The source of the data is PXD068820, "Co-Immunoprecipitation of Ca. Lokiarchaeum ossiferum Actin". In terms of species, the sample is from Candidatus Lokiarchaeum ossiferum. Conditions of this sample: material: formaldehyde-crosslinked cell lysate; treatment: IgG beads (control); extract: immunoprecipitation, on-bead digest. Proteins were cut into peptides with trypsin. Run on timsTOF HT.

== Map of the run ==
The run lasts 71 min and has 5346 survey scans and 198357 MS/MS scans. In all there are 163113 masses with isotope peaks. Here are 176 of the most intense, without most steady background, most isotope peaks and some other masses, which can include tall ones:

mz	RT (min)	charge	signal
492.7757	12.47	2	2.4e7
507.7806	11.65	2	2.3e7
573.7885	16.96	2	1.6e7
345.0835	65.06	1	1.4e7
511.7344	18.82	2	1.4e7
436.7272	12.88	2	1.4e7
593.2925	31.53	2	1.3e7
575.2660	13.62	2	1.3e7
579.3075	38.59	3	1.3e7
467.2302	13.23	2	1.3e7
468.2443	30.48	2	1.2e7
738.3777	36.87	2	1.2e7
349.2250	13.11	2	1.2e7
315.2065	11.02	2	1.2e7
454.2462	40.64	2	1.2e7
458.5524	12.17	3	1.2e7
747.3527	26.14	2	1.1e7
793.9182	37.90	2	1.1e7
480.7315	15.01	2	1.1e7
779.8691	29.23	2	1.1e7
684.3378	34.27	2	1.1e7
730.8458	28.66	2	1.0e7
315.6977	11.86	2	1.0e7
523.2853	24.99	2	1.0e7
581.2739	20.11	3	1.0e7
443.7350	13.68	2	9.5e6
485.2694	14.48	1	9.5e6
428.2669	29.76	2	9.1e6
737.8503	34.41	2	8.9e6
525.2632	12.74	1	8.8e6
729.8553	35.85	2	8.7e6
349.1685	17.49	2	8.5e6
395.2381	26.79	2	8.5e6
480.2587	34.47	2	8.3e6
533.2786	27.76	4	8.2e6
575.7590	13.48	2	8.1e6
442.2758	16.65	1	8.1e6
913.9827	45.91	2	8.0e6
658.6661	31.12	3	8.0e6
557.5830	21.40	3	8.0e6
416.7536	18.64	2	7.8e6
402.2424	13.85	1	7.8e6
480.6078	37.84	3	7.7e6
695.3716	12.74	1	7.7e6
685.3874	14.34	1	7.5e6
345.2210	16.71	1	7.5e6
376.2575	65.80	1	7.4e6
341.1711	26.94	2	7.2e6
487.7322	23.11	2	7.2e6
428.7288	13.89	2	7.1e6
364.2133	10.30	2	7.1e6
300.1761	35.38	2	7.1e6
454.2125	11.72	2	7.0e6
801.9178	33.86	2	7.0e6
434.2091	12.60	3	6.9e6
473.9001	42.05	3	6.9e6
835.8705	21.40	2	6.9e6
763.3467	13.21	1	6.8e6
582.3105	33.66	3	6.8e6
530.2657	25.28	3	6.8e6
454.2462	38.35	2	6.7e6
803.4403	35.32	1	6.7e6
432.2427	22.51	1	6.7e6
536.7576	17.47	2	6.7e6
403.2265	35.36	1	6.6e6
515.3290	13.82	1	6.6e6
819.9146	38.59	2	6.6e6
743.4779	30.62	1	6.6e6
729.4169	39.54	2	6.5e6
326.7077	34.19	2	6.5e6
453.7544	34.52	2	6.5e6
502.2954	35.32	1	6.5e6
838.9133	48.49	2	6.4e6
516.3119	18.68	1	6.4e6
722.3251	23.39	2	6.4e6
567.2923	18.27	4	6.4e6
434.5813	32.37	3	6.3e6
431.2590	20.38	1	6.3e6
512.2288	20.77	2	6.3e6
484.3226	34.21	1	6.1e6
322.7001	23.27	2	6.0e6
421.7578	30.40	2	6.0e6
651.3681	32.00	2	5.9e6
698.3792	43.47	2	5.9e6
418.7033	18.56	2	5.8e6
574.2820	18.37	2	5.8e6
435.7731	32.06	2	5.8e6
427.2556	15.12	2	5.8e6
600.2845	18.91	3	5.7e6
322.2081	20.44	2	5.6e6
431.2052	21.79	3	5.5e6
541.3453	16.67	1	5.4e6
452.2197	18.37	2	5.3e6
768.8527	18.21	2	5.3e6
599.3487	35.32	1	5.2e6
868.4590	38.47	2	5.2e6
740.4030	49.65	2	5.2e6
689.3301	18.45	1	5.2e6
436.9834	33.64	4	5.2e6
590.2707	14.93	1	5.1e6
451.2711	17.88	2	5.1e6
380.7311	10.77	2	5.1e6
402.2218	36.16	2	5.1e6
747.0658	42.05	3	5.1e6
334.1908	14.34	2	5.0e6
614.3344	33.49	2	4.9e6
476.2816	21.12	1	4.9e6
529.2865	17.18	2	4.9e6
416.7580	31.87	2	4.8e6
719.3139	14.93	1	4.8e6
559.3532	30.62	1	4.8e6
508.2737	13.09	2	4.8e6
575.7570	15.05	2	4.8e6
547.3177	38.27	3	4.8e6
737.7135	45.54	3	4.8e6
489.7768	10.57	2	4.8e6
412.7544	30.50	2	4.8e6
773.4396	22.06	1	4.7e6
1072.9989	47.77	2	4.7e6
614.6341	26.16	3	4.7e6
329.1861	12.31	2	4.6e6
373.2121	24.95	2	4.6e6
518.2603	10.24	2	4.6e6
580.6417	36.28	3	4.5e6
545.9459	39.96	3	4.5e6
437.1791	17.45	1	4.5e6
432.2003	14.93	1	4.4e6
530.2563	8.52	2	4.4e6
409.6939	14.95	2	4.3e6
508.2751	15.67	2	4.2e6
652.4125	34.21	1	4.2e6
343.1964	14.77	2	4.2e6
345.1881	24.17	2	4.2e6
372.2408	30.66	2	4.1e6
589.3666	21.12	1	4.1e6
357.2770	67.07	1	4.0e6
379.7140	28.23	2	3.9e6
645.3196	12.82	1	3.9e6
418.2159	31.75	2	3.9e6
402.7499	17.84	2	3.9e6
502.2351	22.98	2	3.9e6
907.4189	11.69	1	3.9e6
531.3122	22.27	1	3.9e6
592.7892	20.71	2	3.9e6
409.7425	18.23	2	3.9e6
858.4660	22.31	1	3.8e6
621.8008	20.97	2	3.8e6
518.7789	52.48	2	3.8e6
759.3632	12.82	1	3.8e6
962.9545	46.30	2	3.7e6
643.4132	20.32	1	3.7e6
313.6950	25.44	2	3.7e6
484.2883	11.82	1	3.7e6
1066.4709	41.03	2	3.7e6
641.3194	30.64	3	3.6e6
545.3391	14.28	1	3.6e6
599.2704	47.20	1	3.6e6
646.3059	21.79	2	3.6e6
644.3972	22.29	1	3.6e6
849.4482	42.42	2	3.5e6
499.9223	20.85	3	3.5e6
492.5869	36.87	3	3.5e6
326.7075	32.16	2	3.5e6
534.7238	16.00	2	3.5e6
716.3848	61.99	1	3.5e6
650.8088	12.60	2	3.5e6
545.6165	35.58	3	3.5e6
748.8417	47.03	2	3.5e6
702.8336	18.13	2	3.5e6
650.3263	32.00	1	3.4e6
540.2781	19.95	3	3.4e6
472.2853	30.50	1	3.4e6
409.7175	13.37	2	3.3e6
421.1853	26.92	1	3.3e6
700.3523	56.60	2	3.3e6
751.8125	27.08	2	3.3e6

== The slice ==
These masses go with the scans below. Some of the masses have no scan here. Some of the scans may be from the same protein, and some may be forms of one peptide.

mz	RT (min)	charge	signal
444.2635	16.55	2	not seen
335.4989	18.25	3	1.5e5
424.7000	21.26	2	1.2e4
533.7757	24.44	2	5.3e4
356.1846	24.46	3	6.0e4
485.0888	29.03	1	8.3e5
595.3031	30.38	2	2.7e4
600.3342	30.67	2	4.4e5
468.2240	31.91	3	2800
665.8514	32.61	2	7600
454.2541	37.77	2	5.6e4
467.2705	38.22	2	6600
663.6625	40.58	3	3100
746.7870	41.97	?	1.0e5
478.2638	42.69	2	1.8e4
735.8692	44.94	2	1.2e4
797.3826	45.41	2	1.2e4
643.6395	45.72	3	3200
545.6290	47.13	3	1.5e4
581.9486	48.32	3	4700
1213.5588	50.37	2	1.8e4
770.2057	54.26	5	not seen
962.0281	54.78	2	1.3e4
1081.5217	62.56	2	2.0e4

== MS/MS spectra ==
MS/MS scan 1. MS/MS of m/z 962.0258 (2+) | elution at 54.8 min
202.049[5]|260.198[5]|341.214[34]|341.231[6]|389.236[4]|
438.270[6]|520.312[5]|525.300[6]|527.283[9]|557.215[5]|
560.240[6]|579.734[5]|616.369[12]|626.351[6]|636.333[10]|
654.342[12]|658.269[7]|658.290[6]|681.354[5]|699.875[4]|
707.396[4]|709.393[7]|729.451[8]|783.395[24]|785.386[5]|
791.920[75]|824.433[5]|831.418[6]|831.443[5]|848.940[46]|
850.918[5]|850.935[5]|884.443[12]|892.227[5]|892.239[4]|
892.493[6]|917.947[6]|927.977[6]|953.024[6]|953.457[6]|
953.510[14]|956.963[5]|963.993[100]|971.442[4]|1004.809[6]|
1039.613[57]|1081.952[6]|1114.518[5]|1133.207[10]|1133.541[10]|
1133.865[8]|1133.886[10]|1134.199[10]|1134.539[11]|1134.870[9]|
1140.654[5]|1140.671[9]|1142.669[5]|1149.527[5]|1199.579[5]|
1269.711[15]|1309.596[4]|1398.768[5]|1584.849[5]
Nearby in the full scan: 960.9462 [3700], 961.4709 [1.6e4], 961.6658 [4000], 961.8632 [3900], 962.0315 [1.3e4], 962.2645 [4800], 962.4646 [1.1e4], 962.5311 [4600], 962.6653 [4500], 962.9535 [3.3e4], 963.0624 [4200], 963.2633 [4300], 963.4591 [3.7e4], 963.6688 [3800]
Best match: IINPSEETPVNIVQELK (99%)
From: Myo-inositol-1-phosphate synthase GAPDH-like domain-containing protein (NEF87_000715, A0ABY6HLP1)
What each peak is:
260.198 → y2
389.236 → y3
616.369 → y5
729.451 → y6
1039.613 → y9
520.312 → y9²⁺
1140.654 → y10
1269.711 → y11
1398.768 → y12
699.875 → y12²⁺
791.920 → y14²⁺
848.940 → y15²⁺
341.214 → b3
438.270 → b4
525.300 → b5
654.342 → b6
783.395 → b7
884.443 → b8
626.351 → y11-H2O²⁺
636.333 → b6-H2O
953.024 → prec-H2O²⁺
953.510 → prec-NH3²⁺

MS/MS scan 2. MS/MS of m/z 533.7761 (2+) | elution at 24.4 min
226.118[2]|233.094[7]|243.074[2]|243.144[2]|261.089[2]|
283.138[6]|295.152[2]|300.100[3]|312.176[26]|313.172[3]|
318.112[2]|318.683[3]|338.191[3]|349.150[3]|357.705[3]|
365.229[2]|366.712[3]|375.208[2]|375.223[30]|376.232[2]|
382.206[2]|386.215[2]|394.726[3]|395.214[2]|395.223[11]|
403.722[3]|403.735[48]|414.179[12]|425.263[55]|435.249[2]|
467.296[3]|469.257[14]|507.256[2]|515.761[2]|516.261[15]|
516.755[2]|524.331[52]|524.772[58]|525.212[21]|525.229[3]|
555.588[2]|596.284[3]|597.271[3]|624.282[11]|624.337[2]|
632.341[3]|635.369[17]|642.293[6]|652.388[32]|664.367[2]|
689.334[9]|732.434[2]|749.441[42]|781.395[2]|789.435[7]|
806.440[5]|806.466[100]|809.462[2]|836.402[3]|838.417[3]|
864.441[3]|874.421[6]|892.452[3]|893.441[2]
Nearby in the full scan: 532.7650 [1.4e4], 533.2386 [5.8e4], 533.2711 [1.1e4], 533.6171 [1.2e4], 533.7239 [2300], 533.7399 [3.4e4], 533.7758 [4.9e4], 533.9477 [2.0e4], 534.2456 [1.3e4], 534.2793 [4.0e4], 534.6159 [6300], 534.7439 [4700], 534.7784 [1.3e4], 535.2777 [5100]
Best match: EMGPQVIHR (99%)
From: Actin, cytoplasmic 2 (NEF87_003313, A0ABY6HUK8)
What each peak is:
312.176 → y2
425.263 → y3
524.331 → y4
652.388 → y5
749.441 → y6
375.223 → y6²⁺
806.466 → y7
403.735 → y7²⁺
469.257 → y8²⁺
261.089 → b2
318.112 → b3
642.293 → b6
295.152 → y2-NH3
635.369 → y5-NH3
366.712 → y6-NH3²⁺
789.435 → y7-NH3
395.223 → y7-NH3²⁺
300.100 → b3-H2O
525.212 → b5-H2O
624.282 → b6-H2O
874.421 → b8-H2O
233.094 → a2
524.772 → prec-H2O²⁺
226.118 → internal-PQ
283.138 → internal-GPQ
382.206 → internal-GPQV
414.179 → internal-MGPQ

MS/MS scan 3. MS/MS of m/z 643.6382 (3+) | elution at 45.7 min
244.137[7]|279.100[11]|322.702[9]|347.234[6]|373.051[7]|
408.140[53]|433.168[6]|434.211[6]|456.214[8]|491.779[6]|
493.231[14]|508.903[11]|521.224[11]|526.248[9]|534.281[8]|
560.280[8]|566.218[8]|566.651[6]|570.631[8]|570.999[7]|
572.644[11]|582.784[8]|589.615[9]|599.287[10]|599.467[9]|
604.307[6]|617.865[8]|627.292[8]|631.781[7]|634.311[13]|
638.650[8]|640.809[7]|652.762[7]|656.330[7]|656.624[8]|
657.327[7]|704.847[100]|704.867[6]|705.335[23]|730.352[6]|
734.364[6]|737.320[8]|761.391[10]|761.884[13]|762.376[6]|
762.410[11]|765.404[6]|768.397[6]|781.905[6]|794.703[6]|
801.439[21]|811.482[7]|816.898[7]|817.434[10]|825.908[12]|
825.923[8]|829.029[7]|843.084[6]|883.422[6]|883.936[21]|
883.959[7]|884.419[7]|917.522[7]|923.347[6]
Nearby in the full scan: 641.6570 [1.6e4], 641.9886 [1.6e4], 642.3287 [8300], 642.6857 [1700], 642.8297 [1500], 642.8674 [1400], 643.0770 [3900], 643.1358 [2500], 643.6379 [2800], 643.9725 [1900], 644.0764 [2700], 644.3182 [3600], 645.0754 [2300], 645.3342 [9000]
Best match: YDEIPDELHHAFDTVK (99%)
From: Methionine aminopeptidase 1, mitochondrial (NEF87_003172, A0ABY6HVJ2)
What each peak is:
347.234 → y3
817.434 → y7
534.281 → y9²⁺
656.330 → y11²⁺
704.847 → y12²⁺
761.391 → y13²⁺
825.908 → y14²⁺
883.422 → y15²⁺
279.100 → b2
408.140 → b3
521.224 → b4
816.898 → y14-H2O²⁺
493.231 → a4

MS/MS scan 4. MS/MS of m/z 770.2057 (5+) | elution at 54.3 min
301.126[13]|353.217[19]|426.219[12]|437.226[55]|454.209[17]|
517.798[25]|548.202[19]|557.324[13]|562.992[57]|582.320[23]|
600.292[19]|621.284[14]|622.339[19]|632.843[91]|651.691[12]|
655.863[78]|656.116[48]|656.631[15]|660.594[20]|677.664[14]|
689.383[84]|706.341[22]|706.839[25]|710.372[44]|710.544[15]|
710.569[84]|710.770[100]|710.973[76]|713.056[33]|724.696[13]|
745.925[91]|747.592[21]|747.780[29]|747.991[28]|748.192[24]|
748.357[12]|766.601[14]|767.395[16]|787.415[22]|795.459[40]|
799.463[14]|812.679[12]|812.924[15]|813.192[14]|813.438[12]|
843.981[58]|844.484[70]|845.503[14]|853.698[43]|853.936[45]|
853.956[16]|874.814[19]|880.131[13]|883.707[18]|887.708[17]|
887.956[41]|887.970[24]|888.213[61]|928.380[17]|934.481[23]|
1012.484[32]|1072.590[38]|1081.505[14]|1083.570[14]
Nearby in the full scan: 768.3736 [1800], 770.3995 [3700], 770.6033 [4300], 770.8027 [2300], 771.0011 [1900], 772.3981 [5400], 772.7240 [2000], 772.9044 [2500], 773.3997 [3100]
Best match: IWHYTFYTDLRVDPSEHPVLLTEAPLNPRPNR (90%)
From: Actin, cytoplasmic 2 (NEF87_003313, A0ABY6HUK8)
What each peak is:
517.798 → y9²⁺
582.320 → y10²⁺
632.843 → y11²⁺
689.383 → y12²⁺
745.925 → y13²⁺
795.459 → y14²⁺
843.981 → y15²⁺
562.992 → y15³⁺
651.691 → y17³⁺
713.056 → y19³⁺
437.226 → b3
600.292 → b4
1012.484 → b16²⁺
622.339 → y5-NH3
766.601 → prec-H2O⁵⁺
844.484 → y15²⁺ M+1

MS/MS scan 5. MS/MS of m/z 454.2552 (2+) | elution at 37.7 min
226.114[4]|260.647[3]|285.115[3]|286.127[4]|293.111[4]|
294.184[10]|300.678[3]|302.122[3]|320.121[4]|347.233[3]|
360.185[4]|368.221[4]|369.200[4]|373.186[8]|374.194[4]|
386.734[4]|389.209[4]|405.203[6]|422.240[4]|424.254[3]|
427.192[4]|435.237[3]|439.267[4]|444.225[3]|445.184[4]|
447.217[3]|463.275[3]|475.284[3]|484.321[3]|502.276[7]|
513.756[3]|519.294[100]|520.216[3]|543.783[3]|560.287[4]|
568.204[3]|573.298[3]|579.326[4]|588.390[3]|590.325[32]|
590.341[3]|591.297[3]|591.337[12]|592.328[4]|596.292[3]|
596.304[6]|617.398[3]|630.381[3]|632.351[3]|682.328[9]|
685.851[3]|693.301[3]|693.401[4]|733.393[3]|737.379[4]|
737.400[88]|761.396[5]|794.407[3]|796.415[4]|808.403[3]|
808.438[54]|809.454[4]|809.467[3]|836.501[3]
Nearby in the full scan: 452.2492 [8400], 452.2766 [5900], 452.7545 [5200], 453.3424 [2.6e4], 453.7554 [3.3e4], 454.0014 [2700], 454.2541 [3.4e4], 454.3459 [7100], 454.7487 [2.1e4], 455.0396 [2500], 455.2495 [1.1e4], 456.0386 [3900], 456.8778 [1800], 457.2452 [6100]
Best match: VAFAPQFK (99%)
From: LURP-one-related family protein (NEF87_001768, A0ABY6HQ68)
What each peak is:
294.184 → y2
422.240 → y3
519.294 → y4
590.325 → y5
737.400 → y6
369.200 → y6²⁺
808.438 → y7
761.396 → b7
573.298 → y5-NH3
373.186 → internal-PQF
444.225 → internal-FAPQ

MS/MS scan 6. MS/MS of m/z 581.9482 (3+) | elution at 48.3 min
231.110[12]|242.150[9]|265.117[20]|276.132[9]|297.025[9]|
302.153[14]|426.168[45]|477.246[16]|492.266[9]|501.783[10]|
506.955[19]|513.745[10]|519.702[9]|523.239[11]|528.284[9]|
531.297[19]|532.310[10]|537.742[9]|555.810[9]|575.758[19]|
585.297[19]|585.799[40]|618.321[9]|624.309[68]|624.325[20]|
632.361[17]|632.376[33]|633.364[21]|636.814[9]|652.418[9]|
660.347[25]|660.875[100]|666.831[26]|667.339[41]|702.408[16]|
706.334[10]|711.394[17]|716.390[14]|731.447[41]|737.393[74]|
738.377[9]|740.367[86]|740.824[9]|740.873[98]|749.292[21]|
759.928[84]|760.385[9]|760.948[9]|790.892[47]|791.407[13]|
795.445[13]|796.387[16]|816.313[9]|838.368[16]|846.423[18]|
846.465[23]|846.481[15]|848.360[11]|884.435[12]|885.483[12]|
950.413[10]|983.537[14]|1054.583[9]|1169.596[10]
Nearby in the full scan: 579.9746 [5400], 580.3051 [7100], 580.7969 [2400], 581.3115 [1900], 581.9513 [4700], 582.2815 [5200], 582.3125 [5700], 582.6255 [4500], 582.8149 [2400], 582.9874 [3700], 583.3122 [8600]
Best match: YTFYDAHDVPFGAIK (99%)
From: LURP-one-related family protein (NEF87_001768, A0ABY6HQ68)
What each peak is:
632.376 → y6
731.447 → y7
846.465 → y8
983.537 → y9
492.266 → y9²⁺
1054.583 → y10
1169.596 → y11
585.297 → y11²⁺
666.831 → y12²⁺
740.367 → y13²⁺
790.892 → y14²⁺
265.117 → b2
242.150 → internal-GAI
276.132 → internal-FGA
426.168 → internal-FYD
667.339 → y12²⁺ M+1
740.873 → y13²⁺ M+1

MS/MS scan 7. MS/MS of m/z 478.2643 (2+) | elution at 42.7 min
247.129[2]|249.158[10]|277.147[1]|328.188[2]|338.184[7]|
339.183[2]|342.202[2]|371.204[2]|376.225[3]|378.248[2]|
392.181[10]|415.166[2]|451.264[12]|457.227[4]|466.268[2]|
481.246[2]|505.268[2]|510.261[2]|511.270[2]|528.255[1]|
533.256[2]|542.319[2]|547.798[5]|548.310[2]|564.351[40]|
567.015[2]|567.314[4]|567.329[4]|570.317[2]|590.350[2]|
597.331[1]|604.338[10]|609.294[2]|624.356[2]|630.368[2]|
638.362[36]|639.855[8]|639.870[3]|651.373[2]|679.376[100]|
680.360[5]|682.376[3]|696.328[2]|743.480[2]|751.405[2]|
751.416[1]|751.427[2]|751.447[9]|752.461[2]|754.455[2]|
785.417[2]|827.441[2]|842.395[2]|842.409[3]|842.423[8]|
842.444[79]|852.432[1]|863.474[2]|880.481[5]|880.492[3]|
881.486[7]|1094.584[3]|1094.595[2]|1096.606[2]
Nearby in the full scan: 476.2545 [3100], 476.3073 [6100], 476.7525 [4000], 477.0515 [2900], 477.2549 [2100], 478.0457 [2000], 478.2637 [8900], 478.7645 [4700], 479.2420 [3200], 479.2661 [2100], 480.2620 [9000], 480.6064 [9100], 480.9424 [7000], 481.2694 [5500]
Best match: IYDLLYR (99%)
From: GTP-binding protein (NEF87_004663, A0ABY6HYA9)
What each peak is:
338.184 → y2
451.264 → y3
564.351 → y4
679.376 → y5
842.444 → y6
392.181 → b3
505.268 → b4
249.158 → a2
342.202 → internal-DLL

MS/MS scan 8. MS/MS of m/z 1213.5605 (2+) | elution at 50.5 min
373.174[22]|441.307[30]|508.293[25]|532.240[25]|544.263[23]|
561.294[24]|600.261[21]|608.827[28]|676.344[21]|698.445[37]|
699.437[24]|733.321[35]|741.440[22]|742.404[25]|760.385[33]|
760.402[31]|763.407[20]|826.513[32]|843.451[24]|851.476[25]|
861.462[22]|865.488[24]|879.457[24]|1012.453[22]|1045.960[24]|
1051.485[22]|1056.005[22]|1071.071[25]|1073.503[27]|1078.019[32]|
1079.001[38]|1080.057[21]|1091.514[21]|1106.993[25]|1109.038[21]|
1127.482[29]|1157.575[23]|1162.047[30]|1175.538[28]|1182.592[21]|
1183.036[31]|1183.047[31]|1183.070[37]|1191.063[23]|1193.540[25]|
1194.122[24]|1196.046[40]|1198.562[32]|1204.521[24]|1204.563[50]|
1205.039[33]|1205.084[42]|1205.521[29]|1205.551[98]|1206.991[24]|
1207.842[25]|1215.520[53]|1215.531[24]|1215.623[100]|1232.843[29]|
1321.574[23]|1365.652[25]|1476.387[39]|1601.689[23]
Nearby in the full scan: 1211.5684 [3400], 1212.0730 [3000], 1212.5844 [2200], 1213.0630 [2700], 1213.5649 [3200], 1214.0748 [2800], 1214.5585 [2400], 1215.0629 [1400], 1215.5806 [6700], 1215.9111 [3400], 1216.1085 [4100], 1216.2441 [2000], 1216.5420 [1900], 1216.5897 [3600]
Best match: unidentified

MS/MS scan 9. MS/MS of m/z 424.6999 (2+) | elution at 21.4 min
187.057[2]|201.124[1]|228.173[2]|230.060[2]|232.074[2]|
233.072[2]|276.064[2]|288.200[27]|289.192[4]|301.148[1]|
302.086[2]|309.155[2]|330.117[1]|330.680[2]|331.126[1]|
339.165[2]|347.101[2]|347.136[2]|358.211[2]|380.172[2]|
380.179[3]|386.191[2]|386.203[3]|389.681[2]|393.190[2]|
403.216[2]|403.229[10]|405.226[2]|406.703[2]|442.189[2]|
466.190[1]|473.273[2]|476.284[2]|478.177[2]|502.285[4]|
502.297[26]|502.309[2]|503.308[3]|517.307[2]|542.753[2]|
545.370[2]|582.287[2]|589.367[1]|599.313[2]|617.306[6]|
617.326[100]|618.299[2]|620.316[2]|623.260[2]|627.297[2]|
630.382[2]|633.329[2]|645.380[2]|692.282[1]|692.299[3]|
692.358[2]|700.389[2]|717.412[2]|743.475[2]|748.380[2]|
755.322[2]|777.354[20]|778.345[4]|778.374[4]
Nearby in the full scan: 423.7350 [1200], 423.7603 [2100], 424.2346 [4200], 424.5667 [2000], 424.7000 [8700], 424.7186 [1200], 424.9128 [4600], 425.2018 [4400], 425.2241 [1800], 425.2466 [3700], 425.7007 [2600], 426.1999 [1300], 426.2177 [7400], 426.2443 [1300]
Best match: AC[+57.0215]DVDLR (99%)
From: Actin, cytoplasmic 2 (NEF87_003313, A0ABY6HUK8)
What each peak is:
288.200 → y2
403.229 → y3
502.297 → y4
617.326 → y5
777.354 → y6
232.074 → b2
347.101 → b3
386.203 → y3-NH3
599.313 → y5-H2O
380.179 → y6-H2O²⁺
276.064 → internal-C[+57.0215]D

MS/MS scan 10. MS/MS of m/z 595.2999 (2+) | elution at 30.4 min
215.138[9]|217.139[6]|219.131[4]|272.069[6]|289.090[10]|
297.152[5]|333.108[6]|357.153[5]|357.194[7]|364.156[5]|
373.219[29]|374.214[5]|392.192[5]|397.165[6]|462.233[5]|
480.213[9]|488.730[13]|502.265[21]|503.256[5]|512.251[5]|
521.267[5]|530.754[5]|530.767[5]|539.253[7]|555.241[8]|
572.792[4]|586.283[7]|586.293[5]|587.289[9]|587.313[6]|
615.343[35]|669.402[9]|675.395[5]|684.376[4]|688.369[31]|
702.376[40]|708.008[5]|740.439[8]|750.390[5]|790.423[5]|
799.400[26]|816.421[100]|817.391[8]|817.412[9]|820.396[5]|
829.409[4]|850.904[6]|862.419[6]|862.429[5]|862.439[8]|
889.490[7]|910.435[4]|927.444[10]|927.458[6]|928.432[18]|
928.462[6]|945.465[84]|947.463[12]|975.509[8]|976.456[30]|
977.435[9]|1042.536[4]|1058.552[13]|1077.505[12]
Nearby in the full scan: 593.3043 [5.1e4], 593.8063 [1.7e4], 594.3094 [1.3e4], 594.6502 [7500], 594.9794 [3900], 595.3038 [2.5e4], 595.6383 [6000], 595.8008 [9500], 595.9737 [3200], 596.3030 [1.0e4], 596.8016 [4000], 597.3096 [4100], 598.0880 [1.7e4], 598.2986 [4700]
Best match: MLENSLEPTR (99%)
From: GTP-binding protein (NEF87_004663, A0ABY6HYA9)
What each peak is:
373.219 → y3
502.265 → y4
615.343 → y5
702.376 → y6
816.421 → y7
945.465 → y8
1058.552 → y9
817.391 → b7
684.376 → y6-H2O
799.400 → y7-NH3
927.458 → y8-H2O
928.432 → y8-NH3
521.267 → y9-NH3²⁺
217.139 → a2
586.293 → prec-H2O²⁺
928.462 → y8-H2O M+1

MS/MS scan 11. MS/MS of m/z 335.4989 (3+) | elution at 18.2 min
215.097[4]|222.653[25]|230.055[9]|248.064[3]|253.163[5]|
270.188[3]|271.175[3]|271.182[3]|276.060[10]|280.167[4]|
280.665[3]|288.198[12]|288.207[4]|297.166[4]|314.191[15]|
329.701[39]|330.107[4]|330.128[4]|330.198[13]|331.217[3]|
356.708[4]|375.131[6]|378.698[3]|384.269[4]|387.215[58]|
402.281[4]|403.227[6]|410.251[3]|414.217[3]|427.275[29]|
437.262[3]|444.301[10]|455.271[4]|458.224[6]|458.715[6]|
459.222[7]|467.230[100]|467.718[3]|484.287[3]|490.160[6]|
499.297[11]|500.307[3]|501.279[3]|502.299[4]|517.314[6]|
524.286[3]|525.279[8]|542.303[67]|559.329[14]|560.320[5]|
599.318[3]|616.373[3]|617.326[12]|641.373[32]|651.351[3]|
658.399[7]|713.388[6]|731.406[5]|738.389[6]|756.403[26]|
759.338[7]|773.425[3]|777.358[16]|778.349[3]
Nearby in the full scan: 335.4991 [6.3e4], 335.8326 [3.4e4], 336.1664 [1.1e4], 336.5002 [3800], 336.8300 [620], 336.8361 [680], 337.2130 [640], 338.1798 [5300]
Relative to scan 9, this peptide measures about 156.09 Da heavier. Shifted by that mass: that scan's y2 to 444.301 (y3 here), y3 to 559.329 (y4 here), y4 to 658.399 (y5 here), y5 to 773.425 (y6 here).
Best match: AC[+57.0215]DVDLRR (90%)
From: Actin, cytoplasmic 2 (NEF87_003313, A0ABY6HUK8)
What each peak is:
331.217 → y2
444.301 → y3
222.653 → y3²⁺
559.329 → y4
280.167 → y4²⁺
658.399 → y5
329.701 → y5²⁺
773.425 → y6
387.215 → y6²⁺
467.230 → y7²⁺
314.191 → y2-NH3
427.275 → y3-NH3
542.303 → y4-NH3
641.373 → y5-NH3
756.403 → y6-NH3
378.698 → y6-NH3²⁺
458.224 → y7-H2O²⁺
458.715 → y7-NH3²⁺
270.188 → internal-LR
330.128 → internal-DVD
375.131 → internal-C[+57.0215]DV
484.287 → internal-VDLR
490.160 → internal-C[+57.0215]DVD

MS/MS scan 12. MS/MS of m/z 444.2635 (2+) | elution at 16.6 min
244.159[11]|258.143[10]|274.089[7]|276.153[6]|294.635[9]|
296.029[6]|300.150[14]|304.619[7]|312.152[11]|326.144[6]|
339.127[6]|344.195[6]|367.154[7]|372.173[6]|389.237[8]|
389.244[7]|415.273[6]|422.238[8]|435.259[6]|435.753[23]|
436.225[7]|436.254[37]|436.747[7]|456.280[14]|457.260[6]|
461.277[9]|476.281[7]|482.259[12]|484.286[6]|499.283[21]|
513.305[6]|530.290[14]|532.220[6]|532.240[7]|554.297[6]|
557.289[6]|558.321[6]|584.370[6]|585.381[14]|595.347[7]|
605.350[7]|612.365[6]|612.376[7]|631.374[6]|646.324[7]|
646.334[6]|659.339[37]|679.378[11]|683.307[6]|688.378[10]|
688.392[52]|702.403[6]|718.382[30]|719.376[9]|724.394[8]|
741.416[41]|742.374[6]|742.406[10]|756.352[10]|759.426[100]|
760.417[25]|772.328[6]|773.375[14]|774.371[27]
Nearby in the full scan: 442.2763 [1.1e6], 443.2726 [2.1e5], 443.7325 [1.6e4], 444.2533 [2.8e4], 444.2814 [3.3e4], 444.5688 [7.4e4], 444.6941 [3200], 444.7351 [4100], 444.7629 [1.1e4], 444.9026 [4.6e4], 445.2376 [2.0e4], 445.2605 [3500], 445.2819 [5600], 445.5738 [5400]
Best match: KAEVALEK (90%)
From: Tetratricopeptide repeat protein (NEF87_004616, A0ABY6I0I9)
What each peak is:
276.153 → y2
389.237 → y3
688.392 → y6
759.426 → y7
499.283 → b5
612.376 → b6
741.416 → b7
258.143 → y2-H2O
742.406 → y7-NH3
312.152 → b3-NH3
482.259 → b5-NH3
595.347 → b6-NH3
724.394 → b7-NH3
435.259 → prec-H2O²⁺
435.753 → prec-NH3²⁺

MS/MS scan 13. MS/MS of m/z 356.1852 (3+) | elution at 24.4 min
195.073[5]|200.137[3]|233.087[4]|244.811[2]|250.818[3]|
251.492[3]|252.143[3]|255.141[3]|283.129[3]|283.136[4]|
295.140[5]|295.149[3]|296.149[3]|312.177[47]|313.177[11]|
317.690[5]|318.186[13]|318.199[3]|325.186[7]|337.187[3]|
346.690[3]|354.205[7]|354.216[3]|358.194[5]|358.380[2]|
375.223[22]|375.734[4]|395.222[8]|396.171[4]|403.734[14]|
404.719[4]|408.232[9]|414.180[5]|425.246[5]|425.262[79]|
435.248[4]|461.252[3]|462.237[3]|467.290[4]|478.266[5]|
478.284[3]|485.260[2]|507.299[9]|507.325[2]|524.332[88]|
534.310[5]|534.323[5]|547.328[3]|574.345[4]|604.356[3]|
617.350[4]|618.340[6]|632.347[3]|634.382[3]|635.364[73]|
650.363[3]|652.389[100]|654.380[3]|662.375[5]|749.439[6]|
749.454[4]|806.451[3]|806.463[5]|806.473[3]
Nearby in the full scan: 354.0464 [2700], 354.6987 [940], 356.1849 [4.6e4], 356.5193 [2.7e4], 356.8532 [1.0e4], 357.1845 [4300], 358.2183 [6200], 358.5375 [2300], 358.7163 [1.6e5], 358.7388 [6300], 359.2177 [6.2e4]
The same neutral mass as scan 2, at another charge and at about the same time. Recurring here: that scan's y2, y3, y4, y5, y6, y6²⁺, y7 and y7²⁺.
Best match: EMGPQVIHR (99%)
From: Actin, cytoplasmic 2 (NEF87_003313, A0ABY6HUK8)
What each peak is:
312.177 → y2
425.262 → y3
524.332 → y4
652.389 → y5
749.439 → y6
375.223 → y6²⁺
806.463 → y7
403.734 → y7²⁺
295.149 → y2-NH3
408.232 → y3-NH3
507.299 → y4-NH3
635.364 → y5-NH3
318.186 → y5-NH3²⁺
395.222 → y7-NH3²⁺
325.186 → internal-PQV
414.180 → internal-MGPQ

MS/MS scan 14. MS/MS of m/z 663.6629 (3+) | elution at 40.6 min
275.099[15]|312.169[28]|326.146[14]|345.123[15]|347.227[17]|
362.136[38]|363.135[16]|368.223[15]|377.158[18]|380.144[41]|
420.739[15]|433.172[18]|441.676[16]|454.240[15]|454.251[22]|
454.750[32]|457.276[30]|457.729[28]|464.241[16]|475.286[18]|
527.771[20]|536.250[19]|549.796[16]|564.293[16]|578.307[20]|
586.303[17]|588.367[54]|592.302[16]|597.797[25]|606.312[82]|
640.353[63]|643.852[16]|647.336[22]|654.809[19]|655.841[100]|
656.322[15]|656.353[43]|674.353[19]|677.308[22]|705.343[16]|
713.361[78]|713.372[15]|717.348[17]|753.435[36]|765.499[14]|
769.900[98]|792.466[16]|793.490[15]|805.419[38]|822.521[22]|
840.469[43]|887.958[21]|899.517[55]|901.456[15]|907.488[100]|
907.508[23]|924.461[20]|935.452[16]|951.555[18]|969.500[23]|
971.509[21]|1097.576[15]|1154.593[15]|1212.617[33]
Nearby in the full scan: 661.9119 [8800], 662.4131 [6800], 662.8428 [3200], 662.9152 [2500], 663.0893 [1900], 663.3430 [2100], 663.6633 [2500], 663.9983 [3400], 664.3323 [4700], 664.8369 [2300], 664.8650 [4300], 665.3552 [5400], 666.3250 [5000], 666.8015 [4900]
Best match: ESYALDVGGGAESLNTIHR (99%)
From: Myo-inositol-1-phosphate synthase GAPDH-like domain-containing protein (NEF87_000715, A0ABY6HLP1)
What each peak is:
640.353 → y5
753.435 → y6
840.469 → y7
420.739 → y7²⁺
969.500 → y8
1097.576 → y10
1154.593 → y11
606.312 → y12²⁺
655.841 → y13²⁺
713.361 → y14²⁺
769.900 → y15²⁺
805.419 → y16²⁺
380.144 → b3
312.169 → y5-NH3²⁺
368.223 → y6-H2O²⁺
597.797 → y12-NH3²⁺
647.336 → y13-NH3²⁺
362.136 → b3-H2O
433.172 → b4-H2O

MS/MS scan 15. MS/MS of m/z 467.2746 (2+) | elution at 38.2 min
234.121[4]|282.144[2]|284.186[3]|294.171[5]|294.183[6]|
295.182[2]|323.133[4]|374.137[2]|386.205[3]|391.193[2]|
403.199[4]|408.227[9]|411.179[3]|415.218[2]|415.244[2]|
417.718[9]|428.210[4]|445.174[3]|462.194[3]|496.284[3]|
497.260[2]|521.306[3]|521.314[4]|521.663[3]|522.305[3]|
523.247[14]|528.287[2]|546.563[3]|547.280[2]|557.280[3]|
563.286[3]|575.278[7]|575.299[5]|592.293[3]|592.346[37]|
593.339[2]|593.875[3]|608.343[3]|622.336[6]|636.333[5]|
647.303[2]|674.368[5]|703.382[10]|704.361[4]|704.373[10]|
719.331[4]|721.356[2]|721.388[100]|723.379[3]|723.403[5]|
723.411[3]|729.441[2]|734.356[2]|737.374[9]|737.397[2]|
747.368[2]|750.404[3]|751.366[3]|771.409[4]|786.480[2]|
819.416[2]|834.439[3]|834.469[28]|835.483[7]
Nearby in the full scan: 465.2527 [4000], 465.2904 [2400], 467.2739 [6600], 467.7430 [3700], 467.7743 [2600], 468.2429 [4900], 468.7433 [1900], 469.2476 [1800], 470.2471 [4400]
Best match: VIEAINFK (99%)
From: DZANK-type domain-containing protein (NEF87_003544, A0ABY6HUS9)
What each peak is:
294.183 → y2
408.227 → y3
521.306 → y4
592.346 → y5
721.388 → y6
834.469 → y7
391.193 → y3-NH3
703.382 → y6-H2O
704.361 → y6-NH3

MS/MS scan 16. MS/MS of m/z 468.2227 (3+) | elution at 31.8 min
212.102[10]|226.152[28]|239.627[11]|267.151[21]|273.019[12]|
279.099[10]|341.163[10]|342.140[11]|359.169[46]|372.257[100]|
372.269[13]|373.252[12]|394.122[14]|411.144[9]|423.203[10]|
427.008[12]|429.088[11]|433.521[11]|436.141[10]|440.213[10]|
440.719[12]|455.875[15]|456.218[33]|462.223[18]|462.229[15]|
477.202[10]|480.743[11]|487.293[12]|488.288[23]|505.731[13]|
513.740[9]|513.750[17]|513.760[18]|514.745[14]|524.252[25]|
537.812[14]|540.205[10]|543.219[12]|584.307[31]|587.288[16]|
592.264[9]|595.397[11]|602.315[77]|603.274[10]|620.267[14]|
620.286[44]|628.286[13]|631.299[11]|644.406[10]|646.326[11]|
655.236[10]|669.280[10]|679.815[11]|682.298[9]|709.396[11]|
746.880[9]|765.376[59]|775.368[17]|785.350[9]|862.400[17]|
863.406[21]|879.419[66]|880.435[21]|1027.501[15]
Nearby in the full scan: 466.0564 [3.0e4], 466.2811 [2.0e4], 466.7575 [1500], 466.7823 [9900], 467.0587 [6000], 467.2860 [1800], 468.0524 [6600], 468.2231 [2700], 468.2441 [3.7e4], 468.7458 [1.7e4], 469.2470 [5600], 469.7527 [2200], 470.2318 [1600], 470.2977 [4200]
Best match: QTFFNYDDPKK (99%)
From: GTP-binding protein (NEF87_004663, A0ABY6HYA9)
What each peak is:
372.257 → y3
487.293 → y4
602.315 → y5
765.376 → y6
879.419 → y7
440.213 → y7²⁺
513.750 → y8²⁺
587.288 → y9²⁺
524.252 → b4
584.307 → y5-H2O
862.400 → y7-NH3
212.102 → b2-H2O
359.169 → b3-H2O
620.286 → b5-H2O
620.267 → b10-NH3²⁺
462.223 → prec-H2O³⁺
279.099 → internal-YD

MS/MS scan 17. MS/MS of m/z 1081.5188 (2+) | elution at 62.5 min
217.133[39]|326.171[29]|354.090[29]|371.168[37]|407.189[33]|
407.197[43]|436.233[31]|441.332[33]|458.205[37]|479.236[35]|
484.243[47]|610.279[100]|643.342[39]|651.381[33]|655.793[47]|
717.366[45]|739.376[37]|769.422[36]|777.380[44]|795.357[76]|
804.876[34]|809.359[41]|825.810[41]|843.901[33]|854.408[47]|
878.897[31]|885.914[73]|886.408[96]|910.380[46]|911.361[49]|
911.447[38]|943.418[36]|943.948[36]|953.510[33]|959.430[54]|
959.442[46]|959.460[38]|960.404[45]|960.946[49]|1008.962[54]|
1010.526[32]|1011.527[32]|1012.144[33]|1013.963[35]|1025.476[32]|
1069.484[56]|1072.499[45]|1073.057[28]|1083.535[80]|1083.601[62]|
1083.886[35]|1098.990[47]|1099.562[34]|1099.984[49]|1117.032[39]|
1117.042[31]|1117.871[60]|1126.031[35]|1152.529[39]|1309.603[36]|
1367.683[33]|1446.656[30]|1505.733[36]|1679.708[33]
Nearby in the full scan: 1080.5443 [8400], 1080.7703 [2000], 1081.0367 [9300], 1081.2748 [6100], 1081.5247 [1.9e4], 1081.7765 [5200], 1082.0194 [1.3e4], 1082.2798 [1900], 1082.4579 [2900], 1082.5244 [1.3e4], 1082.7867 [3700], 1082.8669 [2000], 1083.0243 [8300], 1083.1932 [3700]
Best match: LMFPVEHGVIEDWMAMEK (99%)
From: Actin, cytoplasmic 2 (NEF87_003313, A0ABY6HUK8)
What each peak is:
407.197 → y3
795.357 → y6
910.380 → y7
1152.529 → y9
885.914 → y15²⁺
959.442 → y16²⁺
717.366 → b6
911.447 → b8
1010.526 → b9
1367.683 → b12
777.380 → b13²⁺
943.948 → b16²⁺
217.133 → a2
1072.499 → prec-H2O²⁺
326.171 → internal-PVE
886.408 → y15²⁺ M+1
1011.527 → b9 M+1

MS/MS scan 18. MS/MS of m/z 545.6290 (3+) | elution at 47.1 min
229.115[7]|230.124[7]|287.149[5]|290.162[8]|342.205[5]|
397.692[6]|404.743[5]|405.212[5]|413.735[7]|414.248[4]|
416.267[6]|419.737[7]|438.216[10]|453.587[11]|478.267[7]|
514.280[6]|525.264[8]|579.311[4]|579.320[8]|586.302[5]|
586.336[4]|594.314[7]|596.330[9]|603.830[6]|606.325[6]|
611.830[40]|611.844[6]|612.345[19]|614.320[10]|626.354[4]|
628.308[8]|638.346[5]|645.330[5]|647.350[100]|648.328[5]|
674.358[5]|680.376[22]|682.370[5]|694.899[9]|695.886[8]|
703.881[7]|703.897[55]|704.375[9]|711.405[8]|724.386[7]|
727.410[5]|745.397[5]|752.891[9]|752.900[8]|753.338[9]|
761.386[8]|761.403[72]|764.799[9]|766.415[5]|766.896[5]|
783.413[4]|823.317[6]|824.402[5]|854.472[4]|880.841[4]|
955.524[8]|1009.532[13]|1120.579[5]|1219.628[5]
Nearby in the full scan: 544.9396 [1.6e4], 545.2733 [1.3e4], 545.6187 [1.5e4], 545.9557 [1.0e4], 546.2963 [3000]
Best match: LDLAGRDITTYLQR (99%)
From: Actin, cytoplasmic 2 (NEF87_003313, A0ABY6HUK8)
What each peak is:
416.267 → y3
579.320 → y4
290.162 → y4²⁺
680.376 → y5
1009.532 → y8
611.830 → y10²⁺
647.350 → y11²⁺
703.897 → y12²⁺
761.403 → y13²⁺
229.115 → b2
342.205 → b3
626.354 → b6
854.472 → b8
955.524 → b9
478.267 → b9²⁺
1219.628 → b11
638.346 → y11-H2O²⁺
694.899 → y12-H2O²⁺
752.891 → y13-NH3²⁺
405.212 → internal-YLQ

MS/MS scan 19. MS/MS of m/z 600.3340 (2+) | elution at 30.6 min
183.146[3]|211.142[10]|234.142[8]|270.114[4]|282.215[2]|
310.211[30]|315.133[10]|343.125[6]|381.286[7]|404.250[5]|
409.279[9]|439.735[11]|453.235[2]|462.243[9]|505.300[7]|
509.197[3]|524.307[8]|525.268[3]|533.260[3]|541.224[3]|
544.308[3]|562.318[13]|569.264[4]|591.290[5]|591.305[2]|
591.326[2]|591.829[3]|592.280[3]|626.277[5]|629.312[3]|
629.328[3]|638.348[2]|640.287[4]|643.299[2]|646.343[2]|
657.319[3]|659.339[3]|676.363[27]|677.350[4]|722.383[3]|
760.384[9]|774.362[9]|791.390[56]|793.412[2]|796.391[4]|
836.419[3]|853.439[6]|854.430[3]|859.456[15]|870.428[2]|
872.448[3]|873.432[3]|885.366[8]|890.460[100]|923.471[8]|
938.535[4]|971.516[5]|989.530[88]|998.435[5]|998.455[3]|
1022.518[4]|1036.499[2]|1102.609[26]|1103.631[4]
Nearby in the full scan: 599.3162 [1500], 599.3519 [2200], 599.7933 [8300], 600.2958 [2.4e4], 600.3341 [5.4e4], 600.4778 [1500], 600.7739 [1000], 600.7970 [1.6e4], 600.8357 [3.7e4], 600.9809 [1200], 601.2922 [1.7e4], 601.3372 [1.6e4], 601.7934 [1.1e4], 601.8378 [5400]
Best match: PLVVDNGTGISK (99%)
From: Actin, cytoplasmic 2 (NEF87_003313, A0ABY6HUK8)
What each peak is:
234.142 → y2
404.250 → y4
505.300 → y5
562.318 → y6
676.363 → y7
791.390 → y8
890.460 → y9
989.530 → y10
1102.609 → y11
211.142 → b2
310.211 → b3
409.279 → b4
524.307 → b5
638.348 → b6
853.439 → b9
544.308 → y6-H2O
659.339 → y7-NH3
774.362 → y8-NH3
872.448 → y9-H2O
873.432 → y9-NH3
971.516 → y10-H2O
677.350 → b7-H2O
836.419 → b9-NH3
183.146 → a2
282.215 → a3
381.286 → a4
591.326 → prec-H2O²⁺
591.829 → prec-NH3²⁺

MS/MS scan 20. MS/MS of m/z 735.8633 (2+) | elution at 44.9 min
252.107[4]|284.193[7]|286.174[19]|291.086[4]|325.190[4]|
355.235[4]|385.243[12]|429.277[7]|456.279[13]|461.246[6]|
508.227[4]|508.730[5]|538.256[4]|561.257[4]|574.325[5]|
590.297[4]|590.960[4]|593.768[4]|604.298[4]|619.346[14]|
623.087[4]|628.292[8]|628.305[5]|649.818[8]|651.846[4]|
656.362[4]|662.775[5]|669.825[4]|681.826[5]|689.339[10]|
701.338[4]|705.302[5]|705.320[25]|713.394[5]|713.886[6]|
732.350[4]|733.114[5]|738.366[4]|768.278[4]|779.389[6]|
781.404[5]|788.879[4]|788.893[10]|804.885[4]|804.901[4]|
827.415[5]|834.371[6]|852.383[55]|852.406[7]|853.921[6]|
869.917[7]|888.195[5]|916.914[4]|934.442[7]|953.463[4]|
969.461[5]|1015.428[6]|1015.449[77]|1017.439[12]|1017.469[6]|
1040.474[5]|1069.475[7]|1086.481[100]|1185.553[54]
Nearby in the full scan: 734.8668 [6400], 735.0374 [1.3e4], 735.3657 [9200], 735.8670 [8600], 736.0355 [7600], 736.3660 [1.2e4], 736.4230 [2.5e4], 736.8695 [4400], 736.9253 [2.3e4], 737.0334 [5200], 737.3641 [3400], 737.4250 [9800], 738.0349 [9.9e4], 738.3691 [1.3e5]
Best match: TAIVAYFDENATR (99%)
From: Methionine aminopeptidase 1, mitochondrial (NEF87_003172, A0ABY6HVJ2)
What each peak is:
461.246 → y4
590.297 → y5
705.320 → y6
852.383 → y7
1015.449 → y8
508.227 → y8²⁺
1086.481 → y9
1185.553 → y10
649.818 → y11²⁺
286.174 → b3
385.243 → b4
456.279 → b5
619.346 → b6
834.371 → y7-H2O
1069.475 → y9-NH3
355.235 → internal-AIVA
508.730 → y8²⁺ M+1

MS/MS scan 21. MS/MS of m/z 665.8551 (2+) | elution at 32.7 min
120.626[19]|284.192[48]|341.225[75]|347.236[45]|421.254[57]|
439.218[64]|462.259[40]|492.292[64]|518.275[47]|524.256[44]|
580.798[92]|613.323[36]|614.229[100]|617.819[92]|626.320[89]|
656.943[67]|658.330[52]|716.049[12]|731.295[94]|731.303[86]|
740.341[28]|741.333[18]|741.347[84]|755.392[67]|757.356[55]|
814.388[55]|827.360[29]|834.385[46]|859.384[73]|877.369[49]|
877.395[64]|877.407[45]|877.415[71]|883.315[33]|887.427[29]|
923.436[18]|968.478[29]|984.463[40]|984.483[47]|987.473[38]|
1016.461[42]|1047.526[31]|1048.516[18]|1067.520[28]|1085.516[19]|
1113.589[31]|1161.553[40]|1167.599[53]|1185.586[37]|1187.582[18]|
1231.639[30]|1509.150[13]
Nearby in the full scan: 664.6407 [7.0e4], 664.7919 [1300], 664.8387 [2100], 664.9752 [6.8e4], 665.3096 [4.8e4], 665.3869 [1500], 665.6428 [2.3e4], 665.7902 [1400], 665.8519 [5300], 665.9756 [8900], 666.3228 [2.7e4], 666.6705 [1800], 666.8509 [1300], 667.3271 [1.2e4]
Best match: VAIGIHDYDTVK (99%)
From: phenylalanine--tRNA ligase (NEF87_002479, A0ABY6HRR2)
What each peak is:
462.259 → y4
740.341 → y6
877.407 → y7
1047.526 → y9
524.256 → y9²⁺
580.798 → y10²⁺
1231.639 → y11
284.192 → b3
984.483 → b9
1085.516 → b10
859.384 → y7-H2O
1067.520 → b10-H2O
421.254 → internal-IGIH

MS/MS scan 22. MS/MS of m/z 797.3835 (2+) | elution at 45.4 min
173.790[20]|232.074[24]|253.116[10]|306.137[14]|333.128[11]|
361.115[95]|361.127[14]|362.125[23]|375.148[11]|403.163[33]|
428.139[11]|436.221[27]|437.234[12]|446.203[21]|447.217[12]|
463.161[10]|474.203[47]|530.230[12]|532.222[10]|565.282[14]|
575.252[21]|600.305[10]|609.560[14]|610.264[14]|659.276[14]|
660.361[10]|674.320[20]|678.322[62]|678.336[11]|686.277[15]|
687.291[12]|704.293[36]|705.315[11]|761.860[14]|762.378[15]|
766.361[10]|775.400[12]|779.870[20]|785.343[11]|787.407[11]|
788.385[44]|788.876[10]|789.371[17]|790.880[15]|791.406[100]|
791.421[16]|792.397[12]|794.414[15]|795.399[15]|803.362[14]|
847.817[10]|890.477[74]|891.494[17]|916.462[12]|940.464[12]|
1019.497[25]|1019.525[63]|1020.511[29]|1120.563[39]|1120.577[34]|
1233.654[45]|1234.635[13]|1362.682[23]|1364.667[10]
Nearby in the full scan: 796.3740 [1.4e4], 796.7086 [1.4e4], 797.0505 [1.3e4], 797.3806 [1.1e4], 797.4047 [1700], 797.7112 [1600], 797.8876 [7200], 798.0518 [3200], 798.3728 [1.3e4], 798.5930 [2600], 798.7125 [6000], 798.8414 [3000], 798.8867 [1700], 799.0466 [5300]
Best match: AC[+57.0215]ELTEVINQSMAK (99%)
From: Methionine aminopeptidase 1, mitochondrial (NEF87_003172, A0ABY6HVJ2)
What each peak is:
436.221 → y4
678.322 → y6
791.406 → y7
890.477 → y8
1019.525 → y9
1120.563 → y10
1233.654 → y11
1362.682 → y12
761.860 → y13²⁺
232.074 → b2
361.115 → b3
474.203 → b4
575.252 → b5
704.293 → b6
803.362 → b7
437.234 → y8-NH3²⁺
686.277 → b6-H2O
785.343 → b7-H2O
333.128 → a3
788.385 → prec-H2O²⁺
788.876 → prec-NH3²⁺
403.163 → internal-C[+57.0215]EL
789.371 → prec-NH3²⁺ M+1

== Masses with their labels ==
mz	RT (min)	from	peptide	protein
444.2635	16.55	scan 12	KAEVALEK	Tetratricopeptide repeat protein (A0ABY6I0I9)
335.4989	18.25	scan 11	AC[+57.0215]DVDLRR	Actin, cytoplasmic 2 (A0ABY6HUK8)
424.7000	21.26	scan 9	AC[+57.0215]DVDLR	Actin, cytoplasmic 2 (A0ABY6HUK8)
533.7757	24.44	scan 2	EMGPQVIHR	Actin, cytoplasmic 2 (A0ABY6HUK8)
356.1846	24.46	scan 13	EMGPQVIHR	Actin, cytoplasmic 2 (A0ABY6HUK8)
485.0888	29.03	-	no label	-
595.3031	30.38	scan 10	MLENSLEPTR	GTP-binding protein (A0ABY6HYA9)
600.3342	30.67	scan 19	PLVVDNGTGISK	Actin, cytoplasmic 2 (A0ABY6HUK8)
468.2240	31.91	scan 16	QTFFNYDDPKK	GTP-binding protein (A0ABY6HYA9)
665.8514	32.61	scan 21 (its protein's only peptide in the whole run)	VAIGIHDYDTVK	phenylalanine--tRNA ligase (A0ABY6HRR2) (rests on one peptide)
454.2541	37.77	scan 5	VAFAPQFK	LURP-one-related family protein (A0ABY6HQ68)
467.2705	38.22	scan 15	VIEAINFK	DZANK-type domain-containing protein (A0ABY6HUS9)
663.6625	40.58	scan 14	ESYALDVGGGAESLNTIHR	Myo-inositol-1-phosphate synthase GAPDH-like domain-containing protein (A0ABY6HLP1)
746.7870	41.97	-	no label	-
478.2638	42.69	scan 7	IYDLLYR	GTP-binding protein (A0ABY6HYA9)
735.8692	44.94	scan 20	TAIVAYFDENATR	Methionine aminopeptidase 1, mitochondrial (A0ABY6HVJ2)
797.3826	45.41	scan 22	AC[+57.0215]ELTEVINQSMAK	Methionine aminopeptidase 1, mitochondrial (A0ABY6HVJ2)
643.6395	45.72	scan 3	YDEIPDELHHAFDTVK	Methionine aminopeptidase 1, mitochondrial (A0ABY6HVJ2)
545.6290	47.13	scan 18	LDLAGRDITTYLQR	Actin, cytoplasmic 2 (A0ABY6HUK8)
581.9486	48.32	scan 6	YTFYDAHDVPFGAIK	LURP-one-related family protein (A0ABY6HQ68)
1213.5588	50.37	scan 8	no label	-
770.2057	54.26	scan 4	IWHYTFYTDLRVDPSEHPVLLTEAPLNPRPNR	Actin, cytoplasmic 2 (A0ABY6HUK8)
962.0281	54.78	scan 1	IINPSEETPVNIVQELK	Myo-inositol-1-phosphate synthase GAPDH-like domain-containing protein (A0ABY6HLP1)
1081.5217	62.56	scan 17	LMFPVEHGVIEDWMAMEK	Actin, cytoplasmic 2 (A0ABY6HUK8)

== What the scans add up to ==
- Scans 1 and 14: 2 peptides of Myo-inositol-1-phosphate synthase GAPDH-like domain-containing protein (NEF87_000715, A0ABY6HLP1). These scans cover residues 147-163 and 252-270 of its 395 residues.
- Scans 2, 4, 9, 11, 13, 17, 18 and 19: 7 peptides of Actin, cytoplasmic 2 (NEF87_003313, A0ABY6HUK8). These scans cover residues 8-19, 70-119, 181-194, 287-294 and 367-375 of its 377 residues.
- Scans 3, 20 and 22: 3 peptides of Methionine aminopeptidase 1, mitochondrial (NEF87_003172, A0ABY6HVJ2). These scans cover residues 75-87, 176-189 and 274-289 of its 405 residues.
- Scans 5 and 6: 2 peptides of LURP-one-related family protein (NEF87_001768, A0ABY6HQ68). These scans cover residues 12-19 and 69-83 of its 189 residues.
- Scans 7, 10 and 16: 3 peptides of GTP-binding protein (NEF87_004663, A0ABY6HYA9). These scans cover residues 62-82 and 140-146 of its 222 residues.